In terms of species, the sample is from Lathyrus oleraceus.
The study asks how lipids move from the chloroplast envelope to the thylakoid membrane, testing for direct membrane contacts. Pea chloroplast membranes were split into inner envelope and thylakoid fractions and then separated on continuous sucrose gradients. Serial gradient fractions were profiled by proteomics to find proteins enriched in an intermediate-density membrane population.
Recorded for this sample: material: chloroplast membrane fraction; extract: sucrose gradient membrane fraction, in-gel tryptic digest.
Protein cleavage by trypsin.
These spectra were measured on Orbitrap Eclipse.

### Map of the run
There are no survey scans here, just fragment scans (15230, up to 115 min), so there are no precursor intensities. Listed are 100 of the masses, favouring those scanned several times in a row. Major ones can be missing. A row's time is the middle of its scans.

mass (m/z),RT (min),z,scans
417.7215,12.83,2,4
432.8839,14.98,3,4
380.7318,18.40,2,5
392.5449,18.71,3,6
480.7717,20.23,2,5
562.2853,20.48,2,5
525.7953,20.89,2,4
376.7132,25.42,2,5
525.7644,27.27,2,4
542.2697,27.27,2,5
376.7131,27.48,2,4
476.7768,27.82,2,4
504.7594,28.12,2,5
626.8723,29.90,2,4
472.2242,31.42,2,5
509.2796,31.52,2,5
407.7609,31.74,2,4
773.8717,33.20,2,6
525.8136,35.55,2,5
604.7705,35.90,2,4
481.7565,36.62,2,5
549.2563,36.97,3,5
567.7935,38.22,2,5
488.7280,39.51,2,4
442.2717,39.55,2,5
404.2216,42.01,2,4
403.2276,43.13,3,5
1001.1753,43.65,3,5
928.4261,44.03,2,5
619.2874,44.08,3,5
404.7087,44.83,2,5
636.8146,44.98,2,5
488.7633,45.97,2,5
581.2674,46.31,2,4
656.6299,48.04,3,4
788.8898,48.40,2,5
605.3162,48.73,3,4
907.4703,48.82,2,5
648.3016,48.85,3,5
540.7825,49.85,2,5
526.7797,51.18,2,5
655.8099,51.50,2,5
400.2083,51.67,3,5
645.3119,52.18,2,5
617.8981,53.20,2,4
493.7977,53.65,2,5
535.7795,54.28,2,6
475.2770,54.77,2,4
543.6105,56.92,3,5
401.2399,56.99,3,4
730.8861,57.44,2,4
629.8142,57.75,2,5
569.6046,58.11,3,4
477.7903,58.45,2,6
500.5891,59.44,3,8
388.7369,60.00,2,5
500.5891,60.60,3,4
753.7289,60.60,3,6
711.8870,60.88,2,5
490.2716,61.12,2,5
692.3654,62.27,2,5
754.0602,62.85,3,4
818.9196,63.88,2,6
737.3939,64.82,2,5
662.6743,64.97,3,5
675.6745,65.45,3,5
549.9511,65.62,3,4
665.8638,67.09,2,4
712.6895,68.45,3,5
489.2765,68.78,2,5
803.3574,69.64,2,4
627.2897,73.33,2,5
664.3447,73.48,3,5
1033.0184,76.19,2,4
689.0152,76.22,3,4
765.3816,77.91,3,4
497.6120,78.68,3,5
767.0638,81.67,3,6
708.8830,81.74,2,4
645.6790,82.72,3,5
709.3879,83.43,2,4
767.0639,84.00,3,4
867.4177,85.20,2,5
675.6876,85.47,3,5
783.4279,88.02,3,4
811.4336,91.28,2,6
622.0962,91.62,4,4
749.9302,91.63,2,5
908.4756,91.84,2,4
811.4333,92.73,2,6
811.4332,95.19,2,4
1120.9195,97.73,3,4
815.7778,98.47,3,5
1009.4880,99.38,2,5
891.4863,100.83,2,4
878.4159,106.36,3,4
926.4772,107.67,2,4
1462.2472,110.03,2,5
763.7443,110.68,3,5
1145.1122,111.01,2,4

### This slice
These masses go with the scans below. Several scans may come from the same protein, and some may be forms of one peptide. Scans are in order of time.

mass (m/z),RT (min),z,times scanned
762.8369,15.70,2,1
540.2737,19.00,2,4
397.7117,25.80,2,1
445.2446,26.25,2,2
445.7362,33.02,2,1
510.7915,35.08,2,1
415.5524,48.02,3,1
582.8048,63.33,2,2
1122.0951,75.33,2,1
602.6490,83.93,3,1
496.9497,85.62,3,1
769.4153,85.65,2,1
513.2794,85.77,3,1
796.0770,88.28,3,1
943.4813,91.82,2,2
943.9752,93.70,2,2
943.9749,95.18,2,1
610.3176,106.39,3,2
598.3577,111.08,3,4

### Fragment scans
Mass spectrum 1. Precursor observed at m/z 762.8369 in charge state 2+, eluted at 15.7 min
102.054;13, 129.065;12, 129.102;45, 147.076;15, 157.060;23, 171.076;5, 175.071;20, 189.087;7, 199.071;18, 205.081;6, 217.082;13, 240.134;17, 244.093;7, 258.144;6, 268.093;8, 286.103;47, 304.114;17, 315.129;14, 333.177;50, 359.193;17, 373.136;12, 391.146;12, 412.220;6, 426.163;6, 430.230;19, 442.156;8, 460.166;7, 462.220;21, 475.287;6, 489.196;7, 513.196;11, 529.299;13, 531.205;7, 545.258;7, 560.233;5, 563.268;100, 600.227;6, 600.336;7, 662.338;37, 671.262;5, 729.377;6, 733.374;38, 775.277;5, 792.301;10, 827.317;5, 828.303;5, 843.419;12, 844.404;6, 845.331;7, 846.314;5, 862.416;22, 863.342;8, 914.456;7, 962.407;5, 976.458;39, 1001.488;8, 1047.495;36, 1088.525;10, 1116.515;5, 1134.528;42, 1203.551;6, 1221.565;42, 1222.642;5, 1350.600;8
Ions assigned: 205.081 -> y2 +AD, 333.177 -> y3 +K, 462.220 -> y4 +E, 563.268 -> y5 +T, 662.338 -> y6 +V, 733.374 -> y7 +A, 862.416 -> y8 +E, 976.458 -> y9 +N, 1047.495 -> y10 +A, 1134.528 -> y11 +S, 1221.565 -> y12 +S, 1350.600 -> y13 +E, 175.071 -> b2 +SS, 304.114 -> b3 +E, 391.146 -> b4 +S, 792.301 -> b8, 863.342 -> b9 +A, 962.407 -> b10 +V, 545.258 -> y5-H2O, 844.404 -> y8-H2O, 1116.515 -> y11-H2O, 1203.551 -> y12-H2O, 157.060 -> b2-H2O, 286.103 -> b3-H2O, 373.136 -> b4-H2O, 460.166 -> b5-H2O, 531.205 -> b6-H2O, 775.277 -> b8-NH3, 845.331 -> b9-H2O, 846.314 -> b9-NH3, 147.076 -> a2, 189.087 -> internal SE-CO, 199.071 -> internal SE-H2O, 217.082 -> internal SE, 240.134 -> internal EK-H2O, 244.093 -> internal NE, 258.144 -> internal EK, 315.129 -> internal ANE, 359.193 -> internal TEK, 430.230 -> internal TEKA, 102.054 -> immonium E
Candidates, best first:
- SSESSANEAVTEKAD	high, 99%
From: RRM domain-containing protein (KIW84_051668, A0A9D4WMP7)

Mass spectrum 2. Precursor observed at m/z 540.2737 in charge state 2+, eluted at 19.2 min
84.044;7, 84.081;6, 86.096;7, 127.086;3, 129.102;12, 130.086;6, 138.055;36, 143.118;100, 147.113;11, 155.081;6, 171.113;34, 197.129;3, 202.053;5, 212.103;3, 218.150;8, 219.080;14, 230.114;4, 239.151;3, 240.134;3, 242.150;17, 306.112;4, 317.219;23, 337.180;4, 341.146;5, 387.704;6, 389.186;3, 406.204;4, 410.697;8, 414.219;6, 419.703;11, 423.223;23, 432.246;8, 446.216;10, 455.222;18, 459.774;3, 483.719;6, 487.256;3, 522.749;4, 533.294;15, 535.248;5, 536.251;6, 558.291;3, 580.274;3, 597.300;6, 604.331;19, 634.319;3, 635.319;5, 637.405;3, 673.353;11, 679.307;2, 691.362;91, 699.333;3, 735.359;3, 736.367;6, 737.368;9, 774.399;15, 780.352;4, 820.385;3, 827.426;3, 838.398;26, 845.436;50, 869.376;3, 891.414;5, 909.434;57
Ions assigned: 147.113 -> y1 +K, 317.219 -> y3 +GL, 432.246 -> y4 +D, 533.294 -> y5 +T, 604.331 -> y6 +A, 691.362 -> y7 +S, 838.398 -> y8 +M(ox), 419.703 -> y8(2+), 909.434 -> y9 +A, 455.222 -> y9(2+), 171.113 -> b2 +AV, 242.150 -> b3 +A, 389.186 -> b4 +M(ox), 129.102 -> y1-H2O, 130.086 -> y1-NH3, 673.353 -> y7-H2O, 337.180 -> y7-H2O(2+), 774.399 -> y8-CH4SO, 820.385 -> y8-H2O, 387.704 -> y8-CH4SO(2+), 410.697 -> y8-H2O(2+), 845.436 -> y9-CH4SO, 423.223 -> y9-CH4SO(2+), 446.216 -> y9-H2O(2+), 699.333 -> b8-CH4SO, 143.118 -> a2, 219.080 -> internal AM(ox), 306.112 -> internal AM(ox)S, 84.081 -> immonium K-NH3, 86.096 -> immonium L/I
Candidates, best first:
- AVAM(ox)SATDGLK	high, 99%
From: ATP synthase subunit beta, chloroplastic (atpB, P05037)

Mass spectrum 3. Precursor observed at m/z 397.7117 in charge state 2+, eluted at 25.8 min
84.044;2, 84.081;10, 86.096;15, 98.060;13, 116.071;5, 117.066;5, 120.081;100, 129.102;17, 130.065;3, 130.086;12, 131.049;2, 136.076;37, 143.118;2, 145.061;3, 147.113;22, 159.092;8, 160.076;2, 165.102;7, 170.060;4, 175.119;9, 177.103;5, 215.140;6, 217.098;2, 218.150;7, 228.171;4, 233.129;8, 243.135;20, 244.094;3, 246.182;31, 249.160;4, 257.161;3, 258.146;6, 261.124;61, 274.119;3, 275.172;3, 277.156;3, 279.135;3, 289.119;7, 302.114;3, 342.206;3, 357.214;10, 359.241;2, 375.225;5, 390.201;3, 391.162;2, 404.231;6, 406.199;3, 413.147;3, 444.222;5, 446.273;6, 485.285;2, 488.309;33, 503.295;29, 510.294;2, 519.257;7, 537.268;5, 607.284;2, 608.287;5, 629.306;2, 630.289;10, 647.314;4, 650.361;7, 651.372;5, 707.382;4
Ions assigned: 175.119 -> y1 +R, 359.241 -> y3 +AL, 446.273 -> y4 +S, 503.295 -> y5 +G, 650.361 -> y6 +F, 707.382 -> y7 +G, 145.061 -> b2 +SG, 485.285 -> y5-H2O, 274.119 -> b3-H2O, 117.066 -> a2, 86.096 -> immonium L/I, 120.081 -> immonium F
Candidates, best first:
- SGFGSALR	high, 98%
From: Protein NEOXANTHIN-DEFICIENT 1 (KIW84_010045, A0A9D5BB09)

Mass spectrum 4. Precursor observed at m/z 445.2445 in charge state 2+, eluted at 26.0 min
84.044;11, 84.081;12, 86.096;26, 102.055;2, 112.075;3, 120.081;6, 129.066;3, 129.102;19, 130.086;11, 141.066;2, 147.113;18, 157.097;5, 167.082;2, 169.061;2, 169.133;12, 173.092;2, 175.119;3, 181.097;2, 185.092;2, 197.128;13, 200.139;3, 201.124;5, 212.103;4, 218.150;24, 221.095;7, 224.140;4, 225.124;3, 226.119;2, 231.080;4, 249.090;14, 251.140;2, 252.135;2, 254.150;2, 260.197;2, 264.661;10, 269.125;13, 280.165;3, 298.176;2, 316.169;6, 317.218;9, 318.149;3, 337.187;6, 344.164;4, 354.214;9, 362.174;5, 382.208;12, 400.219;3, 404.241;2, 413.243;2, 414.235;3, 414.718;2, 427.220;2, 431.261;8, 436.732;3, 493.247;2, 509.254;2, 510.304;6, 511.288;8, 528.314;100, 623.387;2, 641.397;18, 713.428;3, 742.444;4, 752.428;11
Ions assigned: 147.113 -> y1 +K, 260.197 -> y2 +L, 317.218 -> y3 +G, 431.261 -> y4 +N, 528.314 -> y5 +P, 264.661 -> y5(2+), 641.397 -> y6 +I, 742.444 -> y7 +T, 249.090 -> b2 +M(ox)T, 362.174 -> b3 +I, 129.102 -> y1-H2O, 130.086 -> y1-NH3, 414.235 -> y4-NH3, 511.288 -> y5-NH3, 185.092 -> b2-CH4SO, 231.080 -> b2-H2O, 298.176 -> b3-CH4SO, 344.164 -> b3-H2O, 221.095 -> a2, 413.243 -> precursor-CH4SO(2+), 436.732 -> precursor-NH3(2+), 212.103 -> internal PN, 269.125 -> internal PNG, 382.208 -> internal IPNG, 84.081 -> immonium K-NH3, 86.096 -> immonium L/I
Candidates, best first:
- M(ox)TIPNGLK	high, 99%
From: Large ribosomal subunit protein uL6c (KIW84_012907, A0A9D5GXB0)

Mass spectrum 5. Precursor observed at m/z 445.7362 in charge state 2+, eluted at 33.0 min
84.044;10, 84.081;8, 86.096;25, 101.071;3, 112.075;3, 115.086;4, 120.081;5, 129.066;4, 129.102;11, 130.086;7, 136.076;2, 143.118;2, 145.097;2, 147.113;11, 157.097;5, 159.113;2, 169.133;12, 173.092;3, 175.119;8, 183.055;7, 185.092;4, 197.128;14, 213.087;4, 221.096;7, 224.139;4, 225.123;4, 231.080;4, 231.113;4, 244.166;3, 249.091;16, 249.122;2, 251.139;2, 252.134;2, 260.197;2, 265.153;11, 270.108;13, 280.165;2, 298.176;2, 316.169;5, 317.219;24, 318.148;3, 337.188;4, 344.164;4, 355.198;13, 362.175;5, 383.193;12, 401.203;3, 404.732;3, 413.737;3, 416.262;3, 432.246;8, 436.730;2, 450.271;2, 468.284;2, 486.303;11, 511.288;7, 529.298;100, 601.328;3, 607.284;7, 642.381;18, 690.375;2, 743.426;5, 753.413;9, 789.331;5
Relative to scan 4, the neutral mass is about 0.98 Da heavier. Recurring here: that scan's b2, b3, y1, y2 and y3. Moved by the same mass, divided by the ion's charge: that scan's y4 to 432.246, y5 to 529.298, y5(2+) to 265.153, y6 to 642.381, y7 to 743.426.
Ions assigned: 147.113 -> y1 +K, 260.197 -> y2 +L, 317.219 -> y3 +G, 432.246 -> y4 +N(deam), 529.298 -> y5 +P, 265.153 -> y5(2+), 642.381 -> y6 +I, 743.426 -> y7 +T, 249.091 -> b2 +M(ox)T, 362.175 -> b3 +I, 129.102 -> y1-H2O, 130.086 -> y1-NH3, 185.092 -> b2-CH4SO, 231.080 -> b2-H2O, 298.176 -> b3-CH4SO, 344.164 -> b3-H2O, 221.096 -> a2, 413.737 -> precursor-CH4SO(2+), 436.730 -> precursor-H2O(2+), 213.087 -> internal PN(deam), 270.108 -> internal PN(deam)G, 383.193 -> internal IPN(deam)G, 84.081 -> immonium K-NH3, 86.096 -> immonium L/I
Candidates, best first:
- M(ox)TIPN(deam)GLK	high, 99%
From: Large ribosomal subunit protein uL6c (KIW84_012907, A0A9D5GXB0)

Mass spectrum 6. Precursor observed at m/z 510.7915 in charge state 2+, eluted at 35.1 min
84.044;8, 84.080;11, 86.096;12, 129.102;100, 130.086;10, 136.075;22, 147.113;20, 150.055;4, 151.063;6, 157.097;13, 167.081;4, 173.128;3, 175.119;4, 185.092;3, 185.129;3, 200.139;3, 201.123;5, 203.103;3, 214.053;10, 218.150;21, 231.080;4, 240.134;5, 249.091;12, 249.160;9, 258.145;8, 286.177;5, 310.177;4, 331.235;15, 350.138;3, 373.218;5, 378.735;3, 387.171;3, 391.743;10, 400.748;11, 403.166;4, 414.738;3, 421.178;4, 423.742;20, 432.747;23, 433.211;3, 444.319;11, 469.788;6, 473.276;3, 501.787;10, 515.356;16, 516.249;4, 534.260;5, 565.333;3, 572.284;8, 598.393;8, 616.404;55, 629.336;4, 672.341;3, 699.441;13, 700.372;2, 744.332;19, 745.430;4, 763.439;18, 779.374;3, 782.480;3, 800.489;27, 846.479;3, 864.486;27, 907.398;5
Ions assigned: 147.113 -> y1 +K, 218.150 -> y2 +A, 331.235 -> y3 +L, 444.319 -> y4 +I, 515.356 -> y5 +A, 616.404 -> y6 +T, 763.439 -> y7 +M(ox), 864.486 -> y8 +T, 432.747 -> y8(2+), 157.097 -> b2 +GV, 258.145 -> b3 +T, 130.086 -> y1-NH3, 200.139 -> y2-H2O, 201.123 -> y2-NH3, 598.393 -> y6-H2O, 699.441 -> y7-CH4SO, 745.430 -> y7-H2O, 373.218 -> y7-H2O(2+), 800.489 -> y8-CH4SO, 846.479 -> y8-H2O, 400.748 -> y8-CH4SO(2+), 423.742 -> y8-H2O(2+), 473.276 -> y9-H2O(2+), 240.134 -> b3-H2O, 387.171 -> b4-H2O, 672.341 -> b7-H2O, 129.102 -> a2, 501.787 -> precursor-H2O(2+), 185.129 -> internal AI, 231.080 -> internal TM(ox)-H2O, 249.091 -> internal TM(ox), 286.177 -> internal TAI, 350.138 -> internal TM(ox)T, 421.178 -> internal TM(ox)TA, 433.211 -> internal M(ox)TAI, 84.080 -> immonium K-NH3, 86.096 -> immonium L/I
Candidates, best first:
- GVTM(ox)TAILAK	low, 50%
- GVTM(ox)TALLAK	low, 50%
I/L variants: identical fragment masses.
From: Dihydrolipoamide acetyltransferase component of pyruvate dehydrogenase complex (KIW84_065047, A0A9D5A927)

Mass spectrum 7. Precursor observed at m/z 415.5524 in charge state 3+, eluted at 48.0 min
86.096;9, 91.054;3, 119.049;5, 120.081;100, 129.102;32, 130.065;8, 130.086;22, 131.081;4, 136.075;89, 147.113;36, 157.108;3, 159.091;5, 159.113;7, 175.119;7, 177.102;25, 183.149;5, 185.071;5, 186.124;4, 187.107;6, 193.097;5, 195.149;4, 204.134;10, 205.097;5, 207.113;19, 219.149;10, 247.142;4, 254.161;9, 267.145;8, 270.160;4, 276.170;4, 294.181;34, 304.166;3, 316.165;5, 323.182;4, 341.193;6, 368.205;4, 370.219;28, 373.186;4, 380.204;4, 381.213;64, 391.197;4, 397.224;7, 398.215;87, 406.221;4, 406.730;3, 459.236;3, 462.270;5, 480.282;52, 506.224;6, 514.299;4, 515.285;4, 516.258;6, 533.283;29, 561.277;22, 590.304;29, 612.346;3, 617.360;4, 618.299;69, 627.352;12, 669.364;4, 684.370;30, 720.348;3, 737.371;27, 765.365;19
Ions assigned: 147.113 -> y1 +K, 294.181 -> y2 +F, 381.213 -> y3 +S, 480.282 -> y4 +V, 627.352 -> y5 +F, 684.370 -> y6 +G, 254.161 -> b2 +RP, 341.193 -> b3 +S, 398.215 -> b4 +G, 561.277 -> b5 +Y, 618.299 -> b6 +G, 765.365 -> b7 +F, 129.102 -> y1-H2O, 130.086 -> y1-NH3, 276.170 -> y2-H2O, 462.270 -> y4-H2O, 323.182 -> b3-H2O, 380.204 -> b4-H2O, 370.219 -> a4, 533.283 -> a5, 590.304 -> a6, 737.371 -> a7, 159.113 -> internal VS-CO, 177.102 -> internal GF-CO, 187.107 -> internal VS, 205.097 -> internal GF, 219.149 -> internal FV-CO, 247.142 -> internal FV, 304.166 -> internal GFV, 391.197 -> internal GFVS, 120.081 -> immonium F, 136.075 -> immonium Y
Candidates, best first:
- RPSGYGFVSFK	high, 99%
From: RRM domain-containing protein (KIW84_051668, A0A9D4WMP7)

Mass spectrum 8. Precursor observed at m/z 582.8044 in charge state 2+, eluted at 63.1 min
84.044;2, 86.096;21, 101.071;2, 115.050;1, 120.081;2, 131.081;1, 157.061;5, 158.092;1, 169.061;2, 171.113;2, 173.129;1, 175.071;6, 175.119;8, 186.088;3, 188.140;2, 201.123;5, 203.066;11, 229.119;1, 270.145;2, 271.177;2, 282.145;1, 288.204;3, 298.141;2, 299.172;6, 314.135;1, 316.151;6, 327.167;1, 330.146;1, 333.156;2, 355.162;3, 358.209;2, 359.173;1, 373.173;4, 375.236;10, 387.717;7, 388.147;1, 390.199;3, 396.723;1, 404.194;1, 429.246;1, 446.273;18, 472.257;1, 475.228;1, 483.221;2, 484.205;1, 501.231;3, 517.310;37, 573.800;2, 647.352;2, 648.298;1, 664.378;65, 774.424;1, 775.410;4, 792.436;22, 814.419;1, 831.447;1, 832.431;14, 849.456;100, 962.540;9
Ions assigned: 175.119 -> y1 +R, 288.204 -> y2 +I, 375.236 -> y3 +S, 446.273 -> y4 +A, 517.310 -> y5 +A, 664.378 -> y6 +F, 792.436 -> y7 +Q, 396.723 -> y7(2+), 849.456 -> y8 +G, 962.540 -> y9 +I, 203.066 -> b2 +SD, 316.151 -> b3 +I, 373.173 -> b4 +G, 501.231 -> b5 +Q, 648.298 -> b6 +F, 158.092 -> y1-NH3, 271.177 -> y2-NH3, 358.209 -> y3-NH3, 429.246 -> y4-NH3, 647.352 -> y6-NH3, 774.424 -> y7-H2O, 775.410 -> y7-NH3, 387.717 -> y7-H2O(2+), 831.447 -> y8-H2O, 832.431 -> y8-NH3, 298.141 -> b3-H2O, 355.162 -> b4-H2O, 483.221 -> b5-H2O, 484.205 -> b5-NH3, 175.071 -> a2, 573.800 -> precursor-H2O(2+), 171.113 -> internal IG, 173.129 -> internal SI-CO, 186.088 -> internal GQ, 201.123 -> internal SI, 229.119 -> internal DI, 299.172 -> internal IGQ, 333.156 -> internal GQF, 404.194 -> internal GQFA, 84.044 -> immonium Q-NH3, 86.096 -> immonium L/I, 101.071 -> immonium Q, 120.081 -> immonium F
Candidates, best first:
- SDIGQFAASIR	high, 99%
From: Large ribosomal subunit protein uL6c (KIW84_012907, A0A9D5GXB0)

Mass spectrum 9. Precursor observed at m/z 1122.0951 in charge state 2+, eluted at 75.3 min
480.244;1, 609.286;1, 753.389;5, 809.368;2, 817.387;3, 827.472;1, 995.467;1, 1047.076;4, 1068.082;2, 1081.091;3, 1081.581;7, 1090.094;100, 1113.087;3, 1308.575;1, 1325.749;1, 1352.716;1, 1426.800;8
Ions assigned: 827.472 -> y9, 1325.749 -> y15, 1426.800 -> y16 +T, 817.387 -> b7, 753.389 -> b7-CH4SO, 1352.716 -> b14-CH4SO, 1090.094 -> precursor-CH4SO(2+), 1113.087 -> precursor-H2O(2+)
Candidates, best first:
- RGM(ox)EVIDTGAALSVPVGGATLGR	low, 60%
- something else	low, 40%
From: ATP synthase subunit beta, chloroplastic (atpB, P05037), if the peptide is right

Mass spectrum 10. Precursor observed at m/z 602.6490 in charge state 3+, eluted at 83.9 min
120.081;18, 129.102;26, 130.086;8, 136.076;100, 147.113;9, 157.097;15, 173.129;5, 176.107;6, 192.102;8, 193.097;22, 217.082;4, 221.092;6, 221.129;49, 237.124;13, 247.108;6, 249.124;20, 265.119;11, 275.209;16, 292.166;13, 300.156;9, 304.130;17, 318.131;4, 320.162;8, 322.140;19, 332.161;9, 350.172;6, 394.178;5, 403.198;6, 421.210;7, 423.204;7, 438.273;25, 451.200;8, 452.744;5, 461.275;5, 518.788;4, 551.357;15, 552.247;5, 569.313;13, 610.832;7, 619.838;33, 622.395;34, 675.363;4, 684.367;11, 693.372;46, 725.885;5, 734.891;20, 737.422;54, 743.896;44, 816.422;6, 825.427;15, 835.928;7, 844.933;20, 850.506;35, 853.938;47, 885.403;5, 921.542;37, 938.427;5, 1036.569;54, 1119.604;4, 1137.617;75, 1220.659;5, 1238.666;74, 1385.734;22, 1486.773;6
Ions assigned: 147.113 -> y1 +K, 275.209 -> y2 +K, 438.273 -> y3 +Y, 551.357 -> y4 +L, 622.395 -> y5 +A, 737.422 -> y6 +D, 850.506 -> y7 +L, 921.542 -> y8 +A, 461.275 -> y8(2+), 1036.569 -> y9 +D, 518.788 -> y9(2+), 1137.617 -> y10 +T, 569.313 -> y10(2+), 1238.666 -> y11 +T, 619.838 -> y11(2+), 1385.734 -> y12 +F, 693.372 -> y12(2+), 1486.773 -> y13 +T, 743.896 -> y13(2+), 825.427 -> y14(2+) +Y, 853.938 -> y15(2+) +G, 157.097 -> b2 +VG, 320.162 -> b3 +Y, 421.210 -> b4 +T, 885.403 -> b8, 130.086 -> y1-NH3, 1119.604 -> y10-H2O, 1220.659 -> y11-H2O, 610.832 -> y11-H2O(2+), 684.367 -> y12-H2O(2+), 734.891 -> y13-H2O(2+), 816.422 -> y14-H2O(2+), 844.933 -> y15-H2O(2+), 403.198 -> b4-H2O, 938.427 -> b9-H2O, 129.102 -> a2, 292.166 -> a3, 193.097 -> internal GY-CO, 217.082 -> internal TD, 221.092 -> internal GY, 221.129 -> internal TF-CO, 237.124 -> internal YT-CO, 247.108 -> internal YT-H2O, 249.124 -> internal TF, 265.119 -> internal YT, 300.156 -> internal DAL, 304.130 -> internal GYT-H2O, 318.131 -> internal TTD, 322.140 -> internal GYT, 332.161 -> internal TFT-H2O, 350.172 -> internal TFT, 120.081 -> immonium F, 136.076 -> immonium Y
Candidates, best first:
- VGYTFTTDALDALYKK	high, 99%
From: Dihydrolipoamide acetyltransferase component of pyruvate dehydrogenase complex (KIW84_065047, A0A9D5A927)

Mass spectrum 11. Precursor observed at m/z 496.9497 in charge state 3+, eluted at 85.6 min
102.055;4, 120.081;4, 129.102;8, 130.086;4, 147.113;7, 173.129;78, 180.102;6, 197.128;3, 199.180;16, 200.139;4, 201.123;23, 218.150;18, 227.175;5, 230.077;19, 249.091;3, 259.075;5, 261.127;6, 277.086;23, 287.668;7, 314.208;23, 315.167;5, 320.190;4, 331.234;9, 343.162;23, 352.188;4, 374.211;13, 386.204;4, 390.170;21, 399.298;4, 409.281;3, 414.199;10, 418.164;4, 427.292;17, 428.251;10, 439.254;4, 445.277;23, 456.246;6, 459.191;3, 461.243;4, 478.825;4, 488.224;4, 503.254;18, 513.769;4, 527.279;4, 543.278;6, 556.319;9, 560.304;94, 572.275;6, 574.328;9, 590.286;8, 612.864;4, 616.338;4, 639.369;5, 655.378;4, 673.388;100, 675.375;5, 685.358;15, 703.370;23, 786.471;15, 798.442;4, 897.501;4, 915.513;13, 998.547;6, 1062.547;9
Ions assigned: 147.113 -> y1 +K, 218.150 -> y2 +A, 331.234 -> y3 +I, 445.277 -> y4 +N, 560.304 -> y5 +N(deam), 673.388 -> y6 +I, 786.471 -> y7 +L, 915.513 -> y8 +E, 1062.547 -> y9 +M(ox), 201.123 -> b2 +TV, 314.208 -> b3 +L, 427.292 -> b4 +I, 574.328 -> b5 +M(ox), 703.370 -> b6 +E, 129.102 -> y1-H2O, 130.086 -> y1-NH3, 200.139 -> y2-H2O, 428.251 -> y4-NH3, 543.278 -> y5-NH3, 897.501 -> y8-H2O, 998.547 -> y9-CH4SO, 409.281 -> b4-H2O, 556.319 -> b5-H2O, 639.369 -> b6-CH4SO, 685.358 -> b6-H2O, 798.442 -> b7-H2O, 173.129 -> a2, 399.298 -> a4, 675.375 -> a6, 199.180 -> internal LI-CO, 227.175 -> internal LI, 230.077 -> internal N(deam)N, 249.091 -> internal M(ox)E-CO, 259.075 -> internal M(ox)E-H2O, 261.127 -> internal IM(ox), 277.086 -> internal M(ox)E, 343.162 -> internal IN(deam)N, 374.211 -> internal LIM(ox), 390.170 -> internal IM(ox)E, 414.199 -> internal N(deam)NIA, 456.246 -> internal LIN(deam)N, 503.254 -> internal LIM(ox)E, 102.055 -> immonium E
Candidates, best first:
- TVLIM(ox)ELIN(deam)NIAK	high, 98%
From: ATP synthase subunit beta, chloroplastic (atpB, P05037)

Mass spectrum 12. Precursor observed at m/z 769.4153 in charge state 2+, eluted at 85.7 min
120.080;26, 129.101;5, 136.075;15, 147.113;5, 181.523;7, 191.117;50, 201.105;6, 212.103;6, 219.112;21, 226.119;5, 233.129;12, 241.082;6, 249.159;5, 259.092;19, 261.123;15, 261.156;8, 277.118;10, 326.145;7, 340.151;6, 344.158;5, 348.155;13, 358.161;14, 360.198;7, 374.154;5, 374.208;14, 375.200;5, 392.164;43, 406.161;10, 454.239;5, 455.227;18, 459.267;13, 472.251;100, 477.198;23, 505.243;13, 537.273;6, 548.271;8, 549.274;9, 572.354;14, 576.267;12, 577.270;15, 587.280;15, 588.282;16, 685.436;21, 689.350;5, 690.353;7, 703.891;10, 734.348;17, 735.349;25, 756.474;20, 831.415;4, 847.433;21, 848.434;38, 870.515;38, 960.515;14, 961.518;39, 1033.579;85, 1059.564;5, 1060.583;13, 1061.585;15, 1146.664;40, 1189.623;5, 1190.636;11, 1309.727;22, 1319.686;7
Ions assigned: 360.198 -> y3 +QGR, 459.267 -> y4 +V, 572.354 -> y5 +I, 685.436 -> y6 +L, 756.474 -> y7 +A, 870.515 -> y8 +N, 1033.579 -> y9 +Y, 1146.664 -> y10 +I, 1309.727 -> y11 +Y, 703.891 -> y12(2+) +P, 392.164 -> b3 +MPY, 505.243 -> b4 +I, 374.154 -> b3-H2O, 201.105 -> a2, 374.208 -> internal PYI, 537.273 -> internal PYIY, 136.075 -> immonium Y
Candidates, best first:
- MPYIYNALIVQGR	high, 99%
From: ATP synthase subunit beta, chloroplastic (atpB, P05037)

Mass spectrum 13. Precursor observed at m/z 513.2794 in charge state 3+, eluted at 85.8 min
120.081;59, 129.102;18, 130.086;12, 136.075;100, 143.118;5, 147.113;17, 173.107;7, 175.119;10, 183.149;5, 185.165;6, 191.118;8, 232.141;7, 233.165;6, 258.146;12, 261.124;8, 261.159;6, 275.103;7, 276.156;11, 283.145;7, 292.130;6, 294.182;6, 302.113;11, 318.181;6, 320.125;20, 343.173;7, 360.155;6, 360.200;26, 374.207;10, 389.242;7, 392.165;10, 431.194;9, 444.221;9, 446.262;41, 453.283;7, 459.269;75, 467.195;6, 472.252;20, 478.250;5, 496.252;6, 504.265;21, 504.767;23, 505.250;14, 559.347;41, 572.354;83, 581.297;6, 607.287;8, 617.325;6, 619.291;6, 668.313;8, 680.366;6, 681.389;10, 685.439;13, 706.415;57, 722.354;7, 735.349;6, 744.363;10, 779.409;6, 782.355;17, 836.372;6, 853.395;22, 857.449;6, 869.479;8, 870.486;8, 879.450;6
The same neutral mass as scan 12, in a different charge state and at about the same time. The peaks in common include that scan's b3, b4, y3, y4, y5 and y6.
Ions assigned: 175.119 -> y1 +R, 232.141 -> y2 +G, 360.200 -> y3 +Q, 459.269 -> y4 +V, 572.354 -> y5 +I, 685.439 -> y6 +L, 392.165 -> b3 +MPY, 505.250 -> b4 +I, 668.313 -> b5 +Y, 782.355 -> b6 +N, 853.395 -> b7 +A, 343.173 -> y3-NH3, 836.372 -> b7-NH3, 374.207 -> internal PYI, 722.354 -> internal PYIYNA, 136.075 -> immonium Y
Candidates, best first:
- MPYIYNALIVQGR	high, 99%
From: ATP synthase subunit beta, chloroplastic (atpB, P05037)

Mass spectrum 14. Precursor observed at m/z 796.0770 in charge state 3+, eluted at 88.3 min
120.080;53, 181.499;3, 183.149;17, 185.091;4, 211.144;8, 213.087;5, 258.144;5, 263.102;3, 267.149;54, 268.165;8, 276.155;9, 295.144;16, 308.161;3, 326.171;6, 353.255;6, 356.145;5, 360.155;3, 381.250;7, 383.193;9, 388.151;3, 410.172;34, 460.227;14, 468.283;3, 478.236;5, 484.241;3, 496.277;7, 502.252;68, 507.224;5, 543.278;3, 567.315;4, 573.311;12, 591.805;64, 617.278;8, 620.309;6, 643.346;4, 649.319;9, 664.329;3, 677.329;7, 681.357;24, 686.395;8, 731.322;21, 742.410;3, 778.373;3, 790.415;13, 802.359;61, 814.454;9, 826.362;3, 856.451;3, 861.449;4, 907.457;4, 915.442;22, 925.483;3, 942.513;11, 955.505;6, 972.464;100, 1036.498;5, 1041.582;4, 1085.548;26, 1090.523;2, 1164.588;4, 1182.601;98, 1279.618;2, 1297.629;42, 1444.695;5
Ions assigned: 460.227 -> y4, 573.311 -> y5 +L, 686.395 -> y6 +L, 814.454 -> y7 +Q, 942.513 -> y8 +Q, 1041.582 -> y9 +V, 742.410 -> b7, 856.451 -> b8 +N, 907.457 -> b16(2+), 925.483 -> y8-NH3, 484.241 -> b5-NH3, 778.373 -> b14-NH3(2+)
Candidates, best first:
- DTVGKQINVTC(cam)EVQQLLGNNR	fairly high, 90%
From: ATP synthase subunit beta, chloroplastic (atpB, P05037)
Looks chimeric with: FFDPLGLANDPEEK (2+, m/z 796.39): 276.155 -> y2, 295.144 -> b2, 410.172 -> b3, 502.252 -> y4, 507.224 -> b4, 617.278 -> y5, 620.309 -> b5, 677.329 -> b6, 731.322 -> y6, 790.415 -> b7, 802.359 -> y7, 861.449 -> b8, 915.442 -> y8, 972.464 -> y9, 1085.548 -> y10, 1090.523 -> b10, 1182.601 -> y11, 1297.629 -> y12, 1444.695 -> y13

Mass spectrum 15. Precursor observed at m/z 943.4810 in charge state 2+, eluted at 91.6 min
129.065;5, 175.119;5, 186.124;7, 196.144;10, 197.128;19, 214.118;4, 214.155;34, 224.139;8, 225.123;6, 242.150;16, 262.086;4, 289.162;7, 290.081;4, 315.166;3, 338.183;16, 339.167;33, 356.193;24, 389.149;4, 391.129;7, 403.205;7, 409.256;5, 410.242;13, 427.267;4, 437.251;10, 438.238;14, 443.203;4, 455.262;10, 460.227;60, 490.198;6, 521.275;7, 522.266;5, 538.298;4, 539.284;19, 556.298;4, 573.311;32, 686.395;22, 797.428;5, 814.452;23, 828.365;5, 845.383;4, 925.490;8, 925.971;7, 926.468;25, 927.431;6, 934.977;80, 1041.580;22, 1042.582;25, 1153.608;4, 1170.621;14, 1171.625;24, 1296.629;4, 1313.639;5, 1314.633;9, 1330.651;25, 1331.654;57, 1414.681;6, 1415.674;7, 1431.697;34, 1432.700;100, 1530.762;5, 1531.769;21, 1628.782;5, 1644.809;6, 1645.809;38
Relative to scan 14, the neutral mass is about 500.26 Da lighter. Shared peaks include scan 14's y4, y5, y6, y7 and y9. Shifted by that mass: scan 14's b7 to 242.150 (b2 here), b8 to 356.193 (b3 here).
Ions assigned: 175.119 -> y1 +R, 289.162 -> y2 +N, 403.205 -> y3 +N, 460.227 -> y4 +G, 573.311 -> y5 +L, 686.395 -> y6 +L, 814.452 -> y7 +Q, 1041.580 -> y9 +VQ, 1170.621 -> y10 +E, 1330.651 -> y11 +C(cam), 1431.697 -> y12 +T, 1530.762 -> y13 +V, 1644.809 -> y14 +N, 242.150 -> b2 +QI, 356.193 -> b3 +N, 455.262 -> b4 +V, 845.383 -> b7 +TC(cam)E, 443.203 -> y4-NH3, 797.428 -> y7-NH3, 925.490 -> y8-NH3, 1414.681 -> y12-NH3, 224.139 -> b2-H2O, 225.123 -> b2-NH3, 338.183 -> b3-H2O, 339.167 -> b3-NH3, 437.251 -> b4-H2O, 438.238 -> b4-NH3, 538.298 -> b5-H2O, 539.284 -> b5-NH3, 927.431 -> b8-NH3, 1296.629 -> b11-NH3, 214.155 -> a2, 427.267 -> a4, 186.124 -> internal NV-CO, 214.118 -> internal NV, 262.086 -> internal TC(cam), 290.081 -> internal C(cam)E, 315.166 -> internal NVT, 389.149 -> internal C(cam)EV, 391.129 -> internal TC(cam)E, 490.198 -> internal VTC(cam)E, 1042.582 -> y9+i, 1415.674 -> y12-NH3+i
Candidates, best first:
- QINVTC(cam)EVQQLLGNNR	high, 99%
From: ATP synthase subunit beta, chloroplastic (atpB, P05037)

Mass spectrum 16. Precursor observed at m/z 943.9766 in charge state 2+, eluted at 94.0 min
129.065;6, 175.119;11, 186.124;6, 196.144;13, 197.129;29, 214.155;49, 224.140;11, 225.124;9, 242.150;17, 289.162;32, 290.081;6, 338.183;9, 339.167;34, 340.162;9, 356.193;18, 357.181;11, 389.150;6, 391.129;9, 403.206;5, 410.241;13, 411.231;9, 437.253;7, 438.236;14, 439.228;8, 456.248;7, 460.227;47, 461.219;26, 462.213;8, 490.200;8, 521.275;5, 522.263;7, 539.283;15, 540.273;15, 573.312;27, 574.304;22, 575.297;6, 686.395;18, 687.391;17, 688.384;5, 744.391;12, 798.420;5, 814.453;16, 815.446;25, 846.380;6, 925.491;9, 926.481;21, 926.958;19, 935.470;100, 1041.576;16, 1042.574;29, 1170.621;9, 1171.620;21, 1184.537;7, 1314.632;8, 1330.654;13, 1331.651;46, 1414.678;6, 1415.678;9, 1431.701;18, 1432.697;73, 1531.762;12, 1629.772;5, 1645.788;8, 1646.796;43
Relative to scan 15, this peptide measures about 0.99 Da heavier. The peaks in common include that scan's b2, b3, y1, y2, y3, y4, y5 and y6. Moved by the same mass: scan 15's y7 to 815.446, y9 to 1042.574, y10 to 1171.620, y11 to 1331.651, y12 to 1432.697.
Ions assigned: 175.119 -> y1 +R, 289.162 -> y2 +N, 403.206 -> y3 +N, 460.227 -> y4 +G, 573.312 -> y5 +L, 686.395 -> y6 +L, 815.446 -> y7 +Q(deam), 1042.574 -> y9 +VQ, 1171.620 -> y10 +E, 1331.651 -> y11 +C(cam), 1432.697 -> y12 +T, 1531.762 -> y13 +V, 1645.788 -> y14 +N, 242.150 -> b2 +QI, 356.193 -> b3 +N, 1314.632 -> b11, 798.420 -> y7-NH3, 926.481 -> y8-NH3, 1414.678 -> y12-H2O, 1415.678 -> y12-NH3, 224.140 -> b2-H2O, 225.124 -> b2-NH3, 338.183 -> b3-H2O, 339.167 -> b3-NH3, 437.253 -> b4-H2O, 438.236 -> b4-NH3, 539.283 -> b5-NH3, 1184.537 -> b10-NH3, 214.155 -> a2, 935.470 -> precursor-NH3(2+), 290.081 -> internal C(cam)E, 357.181 -> internal EVQ, 389.150 -> internal C(cam)EV, 391.129 -> internal TC(cam)E, 490.200 -> internal VTC(cam)E
Candidates, best first:
- QINVTC(cam)EVQQ(deam)LLGNNR	low, 50%
- QINVTC(cam)EVQ(deam)QLLGNNR	very low, 35%
- something else	very low, 15%
The doubt is over which residue is modified.
From: ATP synthase subunit beta, chloroplastic (atpB, P05037)

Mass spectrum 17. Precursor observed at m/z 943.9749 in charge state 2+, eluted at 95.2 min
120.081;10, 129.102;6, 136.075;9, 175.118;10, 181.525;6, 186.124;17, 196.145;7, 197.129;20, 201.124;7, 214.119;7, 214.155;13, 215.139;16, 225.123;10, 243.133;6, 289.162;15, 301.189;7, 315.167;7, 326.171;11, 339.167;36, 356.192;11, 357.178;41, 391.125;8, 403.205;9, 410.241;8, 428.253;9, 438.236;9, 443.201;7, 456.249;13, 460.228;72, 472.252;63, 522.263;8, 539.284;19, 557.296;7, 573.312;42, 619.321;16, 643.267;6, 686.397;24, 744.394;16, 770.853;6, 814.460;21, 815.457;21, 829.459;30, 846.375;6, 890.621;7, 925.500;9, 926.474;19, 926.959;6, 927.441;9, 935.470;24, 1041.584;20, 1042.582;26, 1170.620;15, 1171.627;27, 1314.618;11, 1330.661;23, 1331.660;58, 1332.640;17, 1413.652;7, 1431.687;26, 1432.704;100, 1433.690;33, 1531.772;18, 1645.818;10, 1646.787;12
Relative to scan 15, this peptide measures about 0.99 Da heavier. The peaks in common include scan 15's y4, y5, y6, y7, y9, y10, y11 and y12. Moved by the same mass: that scan's b2 to 243.133, b3 to 357.178, b4 to 456.249, b7 to 846.375.
Ions assigned: 175.118 -> y1 +R, 289.162 -> y2 +N, 403.205 -> y3 +N, 460.228 -> y4 +G, 573.312 -> y5 +L, 686.397 -> y6 +L, 814.460 -> y7 +Q, 1041.584 -> y9 +VQ, 1170.620 -> y10 +E, 1330.661 -> y11 +C(cam), 1431.687 -> y12 +T, 243.133 -> b2 +Q(deam)I, 357.178 -> b3 +N, 456.249 -> b4 +V, 557.296 -> b5 +T, 846.375 -> b7 +C(cam)E, 1314.618 -> b11, 443.201 -> y4-NH3, 925.500 -> y8-NH3, 225.123 -> b2-H2O, 339.167 -> b3-H2O, 438.236 -> b4-H2O, 539.284 -> b5-H2O, 927.441 -> b8-H2O, 215.139 -> a2, 428.253 -> a4, 935.470 -> precursor-NH3(2+), 186.124 -> internal NV-CO, 201.124 -> internal VT, 214.119 -> internal NV, 315.167 -> internal NVT, 356.192 -> internal VQQ, 815.457 -> y7+i, 1042.582 -> y9+i
Candidates, best first:
- Q(deam)INVTC(cam)EVQQLLGNNR	fairly high, 95%
From: ATP synthase subunit beta, chloroplastic (atpB, P05037)

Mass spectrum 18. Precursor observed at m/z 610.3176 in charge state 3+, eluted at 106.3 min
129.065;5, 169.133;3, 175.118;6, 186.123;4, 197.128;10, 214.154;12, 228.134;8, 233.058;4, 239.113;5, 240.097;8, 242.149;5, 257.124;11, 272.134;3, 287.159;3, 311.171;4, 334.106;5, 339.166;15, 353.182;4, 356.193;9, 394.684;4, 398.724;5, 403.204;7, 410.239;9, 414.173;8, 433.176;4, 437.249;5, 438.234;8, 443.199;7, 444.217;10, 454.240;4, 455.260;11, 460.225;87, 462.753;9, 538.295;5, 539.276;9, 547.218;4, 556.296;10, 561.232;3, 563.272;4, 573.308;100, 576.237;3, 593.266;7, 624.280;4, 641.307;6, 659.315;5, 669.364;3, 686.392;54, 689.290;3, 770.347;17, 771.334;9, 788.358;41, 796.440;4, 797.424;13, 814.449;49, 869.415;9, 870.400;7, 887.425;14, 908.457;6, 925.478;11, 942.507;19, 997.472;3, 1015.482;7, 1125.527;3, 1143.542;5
Compared with scan 15, this peptide measures about 57.02 Da lighter. The peaks in common include that scan's b3, b4, y1, y3, y4, y5, y6 and y7. Shifted by that mass: that scan's b7 to 788.358.
Ions assigned: 175.118 -> y1 +R, 403.204 -> y3 +NN, 460.225 -> y4 +G, 573.308 -> y5 +L, 287.159 -> y5(2+), 686.392 -> y6 +L, 814.449 -> y7 +Q, 942.507 -> y8 +Q, 242.149 -> b2 +QI, 356.193 -> b3 +N, 455.260 -> b4 +V, 659.315 -> b6 +TC, 788.358 -> b7 +E, 887.425 -> b8 +V, 1015.482 -> b9 +Q, 1143.542 -> b10 +Q, 272.134 -> y2-NH3, 443.199 -> y4-NH3, 669.364 -> y6-NH3, 797.424 -> y7-NH3, 925.478 -> y8-NH3, 339.166 -> b3-NH3, 437.249 -> b4-H2O, 438.234 -> b4-NH3, 538.295 -> b5-H2O, 539.276 -> b5-NH3, 641.307 -> b6-H2O, 770.347 -> b7-H2O, 771.334 -> b7-NH3, 869.415 -> b8-H2O, 870.400 -> b8-NH3, 997.472 -> b9-H2O, 1125.527 -> b10-H2O, 214.154 -> a2, 228.134 -> internal IN, 233.058 -> internal CE, 257.124 -> internal QQ, 334.106 -> internal TCE, 433.176 -> internal VTCE
Candidates, best first:
- QINVTCEVQQLLGNNR	high, 99%
From: ATP synthase subunit beta, chloroplastic (atpB, P05037)

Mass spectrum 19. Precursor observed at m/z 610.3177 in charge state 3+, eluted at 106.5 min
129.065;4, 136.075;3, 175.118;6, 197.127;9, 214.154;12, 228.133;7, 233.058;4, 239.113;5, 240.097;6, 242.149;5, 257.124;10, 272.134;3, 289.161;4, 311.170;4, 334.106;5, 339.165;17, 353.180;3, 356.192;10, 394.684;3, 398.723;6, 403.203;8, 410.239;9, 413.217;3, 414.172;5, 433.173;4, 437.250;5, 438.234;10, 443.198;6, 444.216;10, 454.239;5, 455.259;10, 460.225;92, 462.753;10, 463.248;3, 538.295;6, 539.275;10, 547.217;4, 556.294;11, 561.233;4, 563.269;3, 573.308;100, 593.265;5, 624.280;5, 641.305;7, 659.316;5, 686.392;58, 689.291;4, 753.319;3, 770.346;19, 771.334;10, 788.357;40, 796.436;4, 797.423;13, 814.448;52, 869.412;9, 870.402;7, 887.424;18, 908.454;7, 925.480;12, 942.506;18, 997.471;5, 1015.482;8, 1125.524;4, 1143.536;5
The same precursor as scan 18 and at about the same time. The peaks in common include scan 18's b10, y1, y3, y4, y5, y6, y7 and y8.
Ions assigned: 175.118 -> y1 +R, 289.161 -> y2 +N, 403.203 -> y3 +N, 460.225 -> y4 +G, 573.308 -> y5 +L, 686.392 -> y6 +L, 814.448 -> y7 +Q, 942.506 -> y8 +Q, 242.149 -> b2 +QI, 356.192 -> b3 +N, 455.259 -> b4 +V, 659.316 -> b6 +TC, 788.357 -> b7 +E, 887.424 -> b8 +V, 1015.482 -> b9 +Q, 1143.536 -> b10 +Q, 272.134 -> y2-NH3, 443.198 -> y4-NH3, 797.423 -> y7-NH3, 925.480 -> y8-NH3, 463.248 -> y8-NH3(2+), 339.165 -> b3-NH3, 437.250 -> b4-H2O, 438.234 -> b4-NH3, 538.295 -> b5-H2O, 539.275 -> b5-NH3, 641.305 -> b6-H2O, 770.346 -> b7-H2O, 771.334 -> b7-NH3, 869.412 -> b8-H2O, 870.402 -> b8-NH3, 997.471 -> b9-H2O, 1125.524 -> b10-H2O, 214.154 -> a2, 228.133 -> internal IN, 233.058 -> internal CE, 257.124 -> internal QQ, 334.106 -> internal TCE, 433.173 -> internal VTCE
Candidates, best first:
- QINVTCEVQQLLGNNR	high, 99%
From: ATP synthase subunit beta, chloroplastic (atpB, P05037)

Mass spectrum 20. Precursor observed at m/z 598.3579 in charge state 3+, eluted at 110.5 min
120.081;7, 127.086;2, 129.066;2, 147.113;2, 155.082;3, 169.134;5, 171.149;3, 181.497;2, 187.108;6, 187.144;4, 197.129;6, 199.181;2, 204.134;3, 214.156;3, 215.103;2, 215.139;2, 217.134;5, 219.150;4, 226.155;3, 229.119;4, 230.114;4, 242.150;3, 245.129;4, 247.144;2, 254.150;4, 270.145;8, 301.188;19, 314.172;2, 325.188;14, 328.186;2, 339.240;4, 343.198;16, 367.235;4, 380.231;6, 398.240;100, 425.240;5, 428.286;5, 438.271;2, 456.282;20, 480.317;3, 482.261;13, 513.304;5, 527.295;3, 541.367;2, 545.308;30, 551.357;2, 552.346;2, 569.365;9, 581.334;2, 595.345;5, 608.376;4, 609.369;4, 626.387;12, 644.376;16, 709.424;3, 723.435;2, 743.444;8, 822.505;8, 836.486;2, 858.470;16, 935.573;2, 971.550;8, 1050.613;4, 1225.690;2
Ions assigned: 147.113 -> y1 +K, 204.134 -> y2 +G, 301.188 -> y3 +P, 398.240 -> y4 +P, 545.308 -> y5 +F, 644.376 -> y6 +V, 743.444 -> y7 +V, 858.470 -> y8 +D, 971.550 -> y9 +L, 215.139 -> b2 +IT, 343.198 -> b3 +Q, 456.282 -> b4 +I, 569.365 -> b5 +I, 626.387 -> b6 +G, 723.435 -> b7 +P, 822.505 -> b8 +V, 1050.613 -> b10 +LD, 187.108 -> y2-NH3, 380.231 -> y4-H2O, 197.129 -> b2-H2O, 325.188 -> b3-H2O, 438.271 -> b4-H2O, 551.357 -> b5-H2O, 608.376 -> b6-H2O, 187.144 -> a2, 428.286 -> a4, 541.367 -> a5, 127.086 -> internal GP-CO, 155.082 -> internal GP, 214.156 -> internal QI-CO, 215.103 -> internal DV, 217.134 -> internal FP-CO, 219.150 -> internal VF-CO, 229.119 -> internal LD, 230.114 -> internal TQ, 242.150 -> internal QI, 245.129 -> internal FP, 247.144 -> internal VF, 254.150 -> internal GPV, 314.172 -> internal DVV, 328.186 -> internal VLD, 367.235 -> internal IGPV, 425.240 -> internal PVLD, 120.081 -> immonium F
Candidates, best first:
- ITQIIGPVLDVVFPPGK	high, 99%
From: ATP synthase subunit beta, chloroplastic (atpB, P05037)

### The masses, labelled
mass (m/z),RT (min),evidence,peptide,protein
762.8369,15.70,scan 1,SSESSANEAVTEKAD,RRM domain-containing protein (A0A9D4WMP7)
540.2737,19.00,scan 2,AVAM(ox)SATDGLK,atpB
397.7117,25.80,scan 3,SGFGSALR,Protein NEOXANTHIN-DEFICIENT 1 (A0A9D5BB09)
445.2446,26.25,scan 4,M(ox)TIPNGLK,Large ribosomal subunit protein uL6c (A0A9D5GXB0)
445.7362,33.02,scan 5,M(ox)TIPN(deam)GLK,Large ribosomal subunit protein uL6c (A0A9D5GXB0)
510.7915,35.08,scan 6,GVTM(ox)TAILAK (I or L uncertain),Dihydrolipoamide acetyltransferase component of pyruvate dehydrogenase complex (A0A9D5A927)
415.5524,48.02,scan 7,RPSGYGFVSFK,RRM domain-containing protein (A0A9D4WMP7)
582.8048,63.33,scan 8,SDIGQFAASIR,Large ribosomal subunit protein uL6c (A0A9D5GXB0)
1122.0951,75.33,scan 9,RGM(ox)EVIDTGAALSVPVGGATLGR (uncertain),"atpB, if the peptide is right"
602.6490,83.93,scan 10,VGYTFTTDALDALYKK,Dihydrolipoamide acetyltransferase component of pyruvate dehydrogenase complex (A0A9D5A927)
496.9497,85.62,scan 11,TVLIM(ox)ELIN(deam)NIAK,atpB
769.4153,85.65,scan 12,MPYIYNALIVQGR,atpB
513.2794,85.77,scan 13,MPYIYNALIVQGR,atpB
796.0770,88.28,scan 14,DTVGKQINVTC(cam)EVQQLLGNNR,atpB
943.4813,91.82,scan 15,QINVTC(cam)EVQQLLGNNR,atpB
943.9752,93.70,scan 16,QINVTC(cam)EVQQ(deam)LLGNNR (site uncertain),atpB
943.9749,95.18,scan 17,Q(deam)INVTC(cam)EVQQLLGNNR,atpB
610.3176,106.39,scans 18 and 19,QINVTCEVQQLLGNNR,atpB
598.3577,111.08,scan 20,ITQIIGPVLDVVFPPGK,atpB

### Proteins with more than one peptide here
- Scans 1 and 7: 2 peptides of RRM domain-containing protein (KIW84_051668, A0A9D4WMP7). These scans cover residues 229-239 and 283-297 of its 297 residues.
- Scans 2, 11, 12, 13, 14, 15, 16, 17, 18, 19 and 20: 6 peptides of ATP synthase subunit beta, chloroplastic (atpB, P05037). These scans cover residues 23-73, 76-86 and 179-191 of its 491 residues. Scan 9 may belong here too.
- Scans 4, 5 and 8: 2 peptides of Large ribosomal subunit protein uL6c (KIW84_012907, A0A9D5GXB0). These scans cover residues 182-189 and 206-216 of its 247 residues.
- Scans 6 and 10: 2 peptides of Dihydrolipoamide acetyltransferase component of pyruvate dehydrogenase complex (KIW84_065047, A0A9D5A927). These scans cover residues 272-287 and 292-301 of its 466 residues.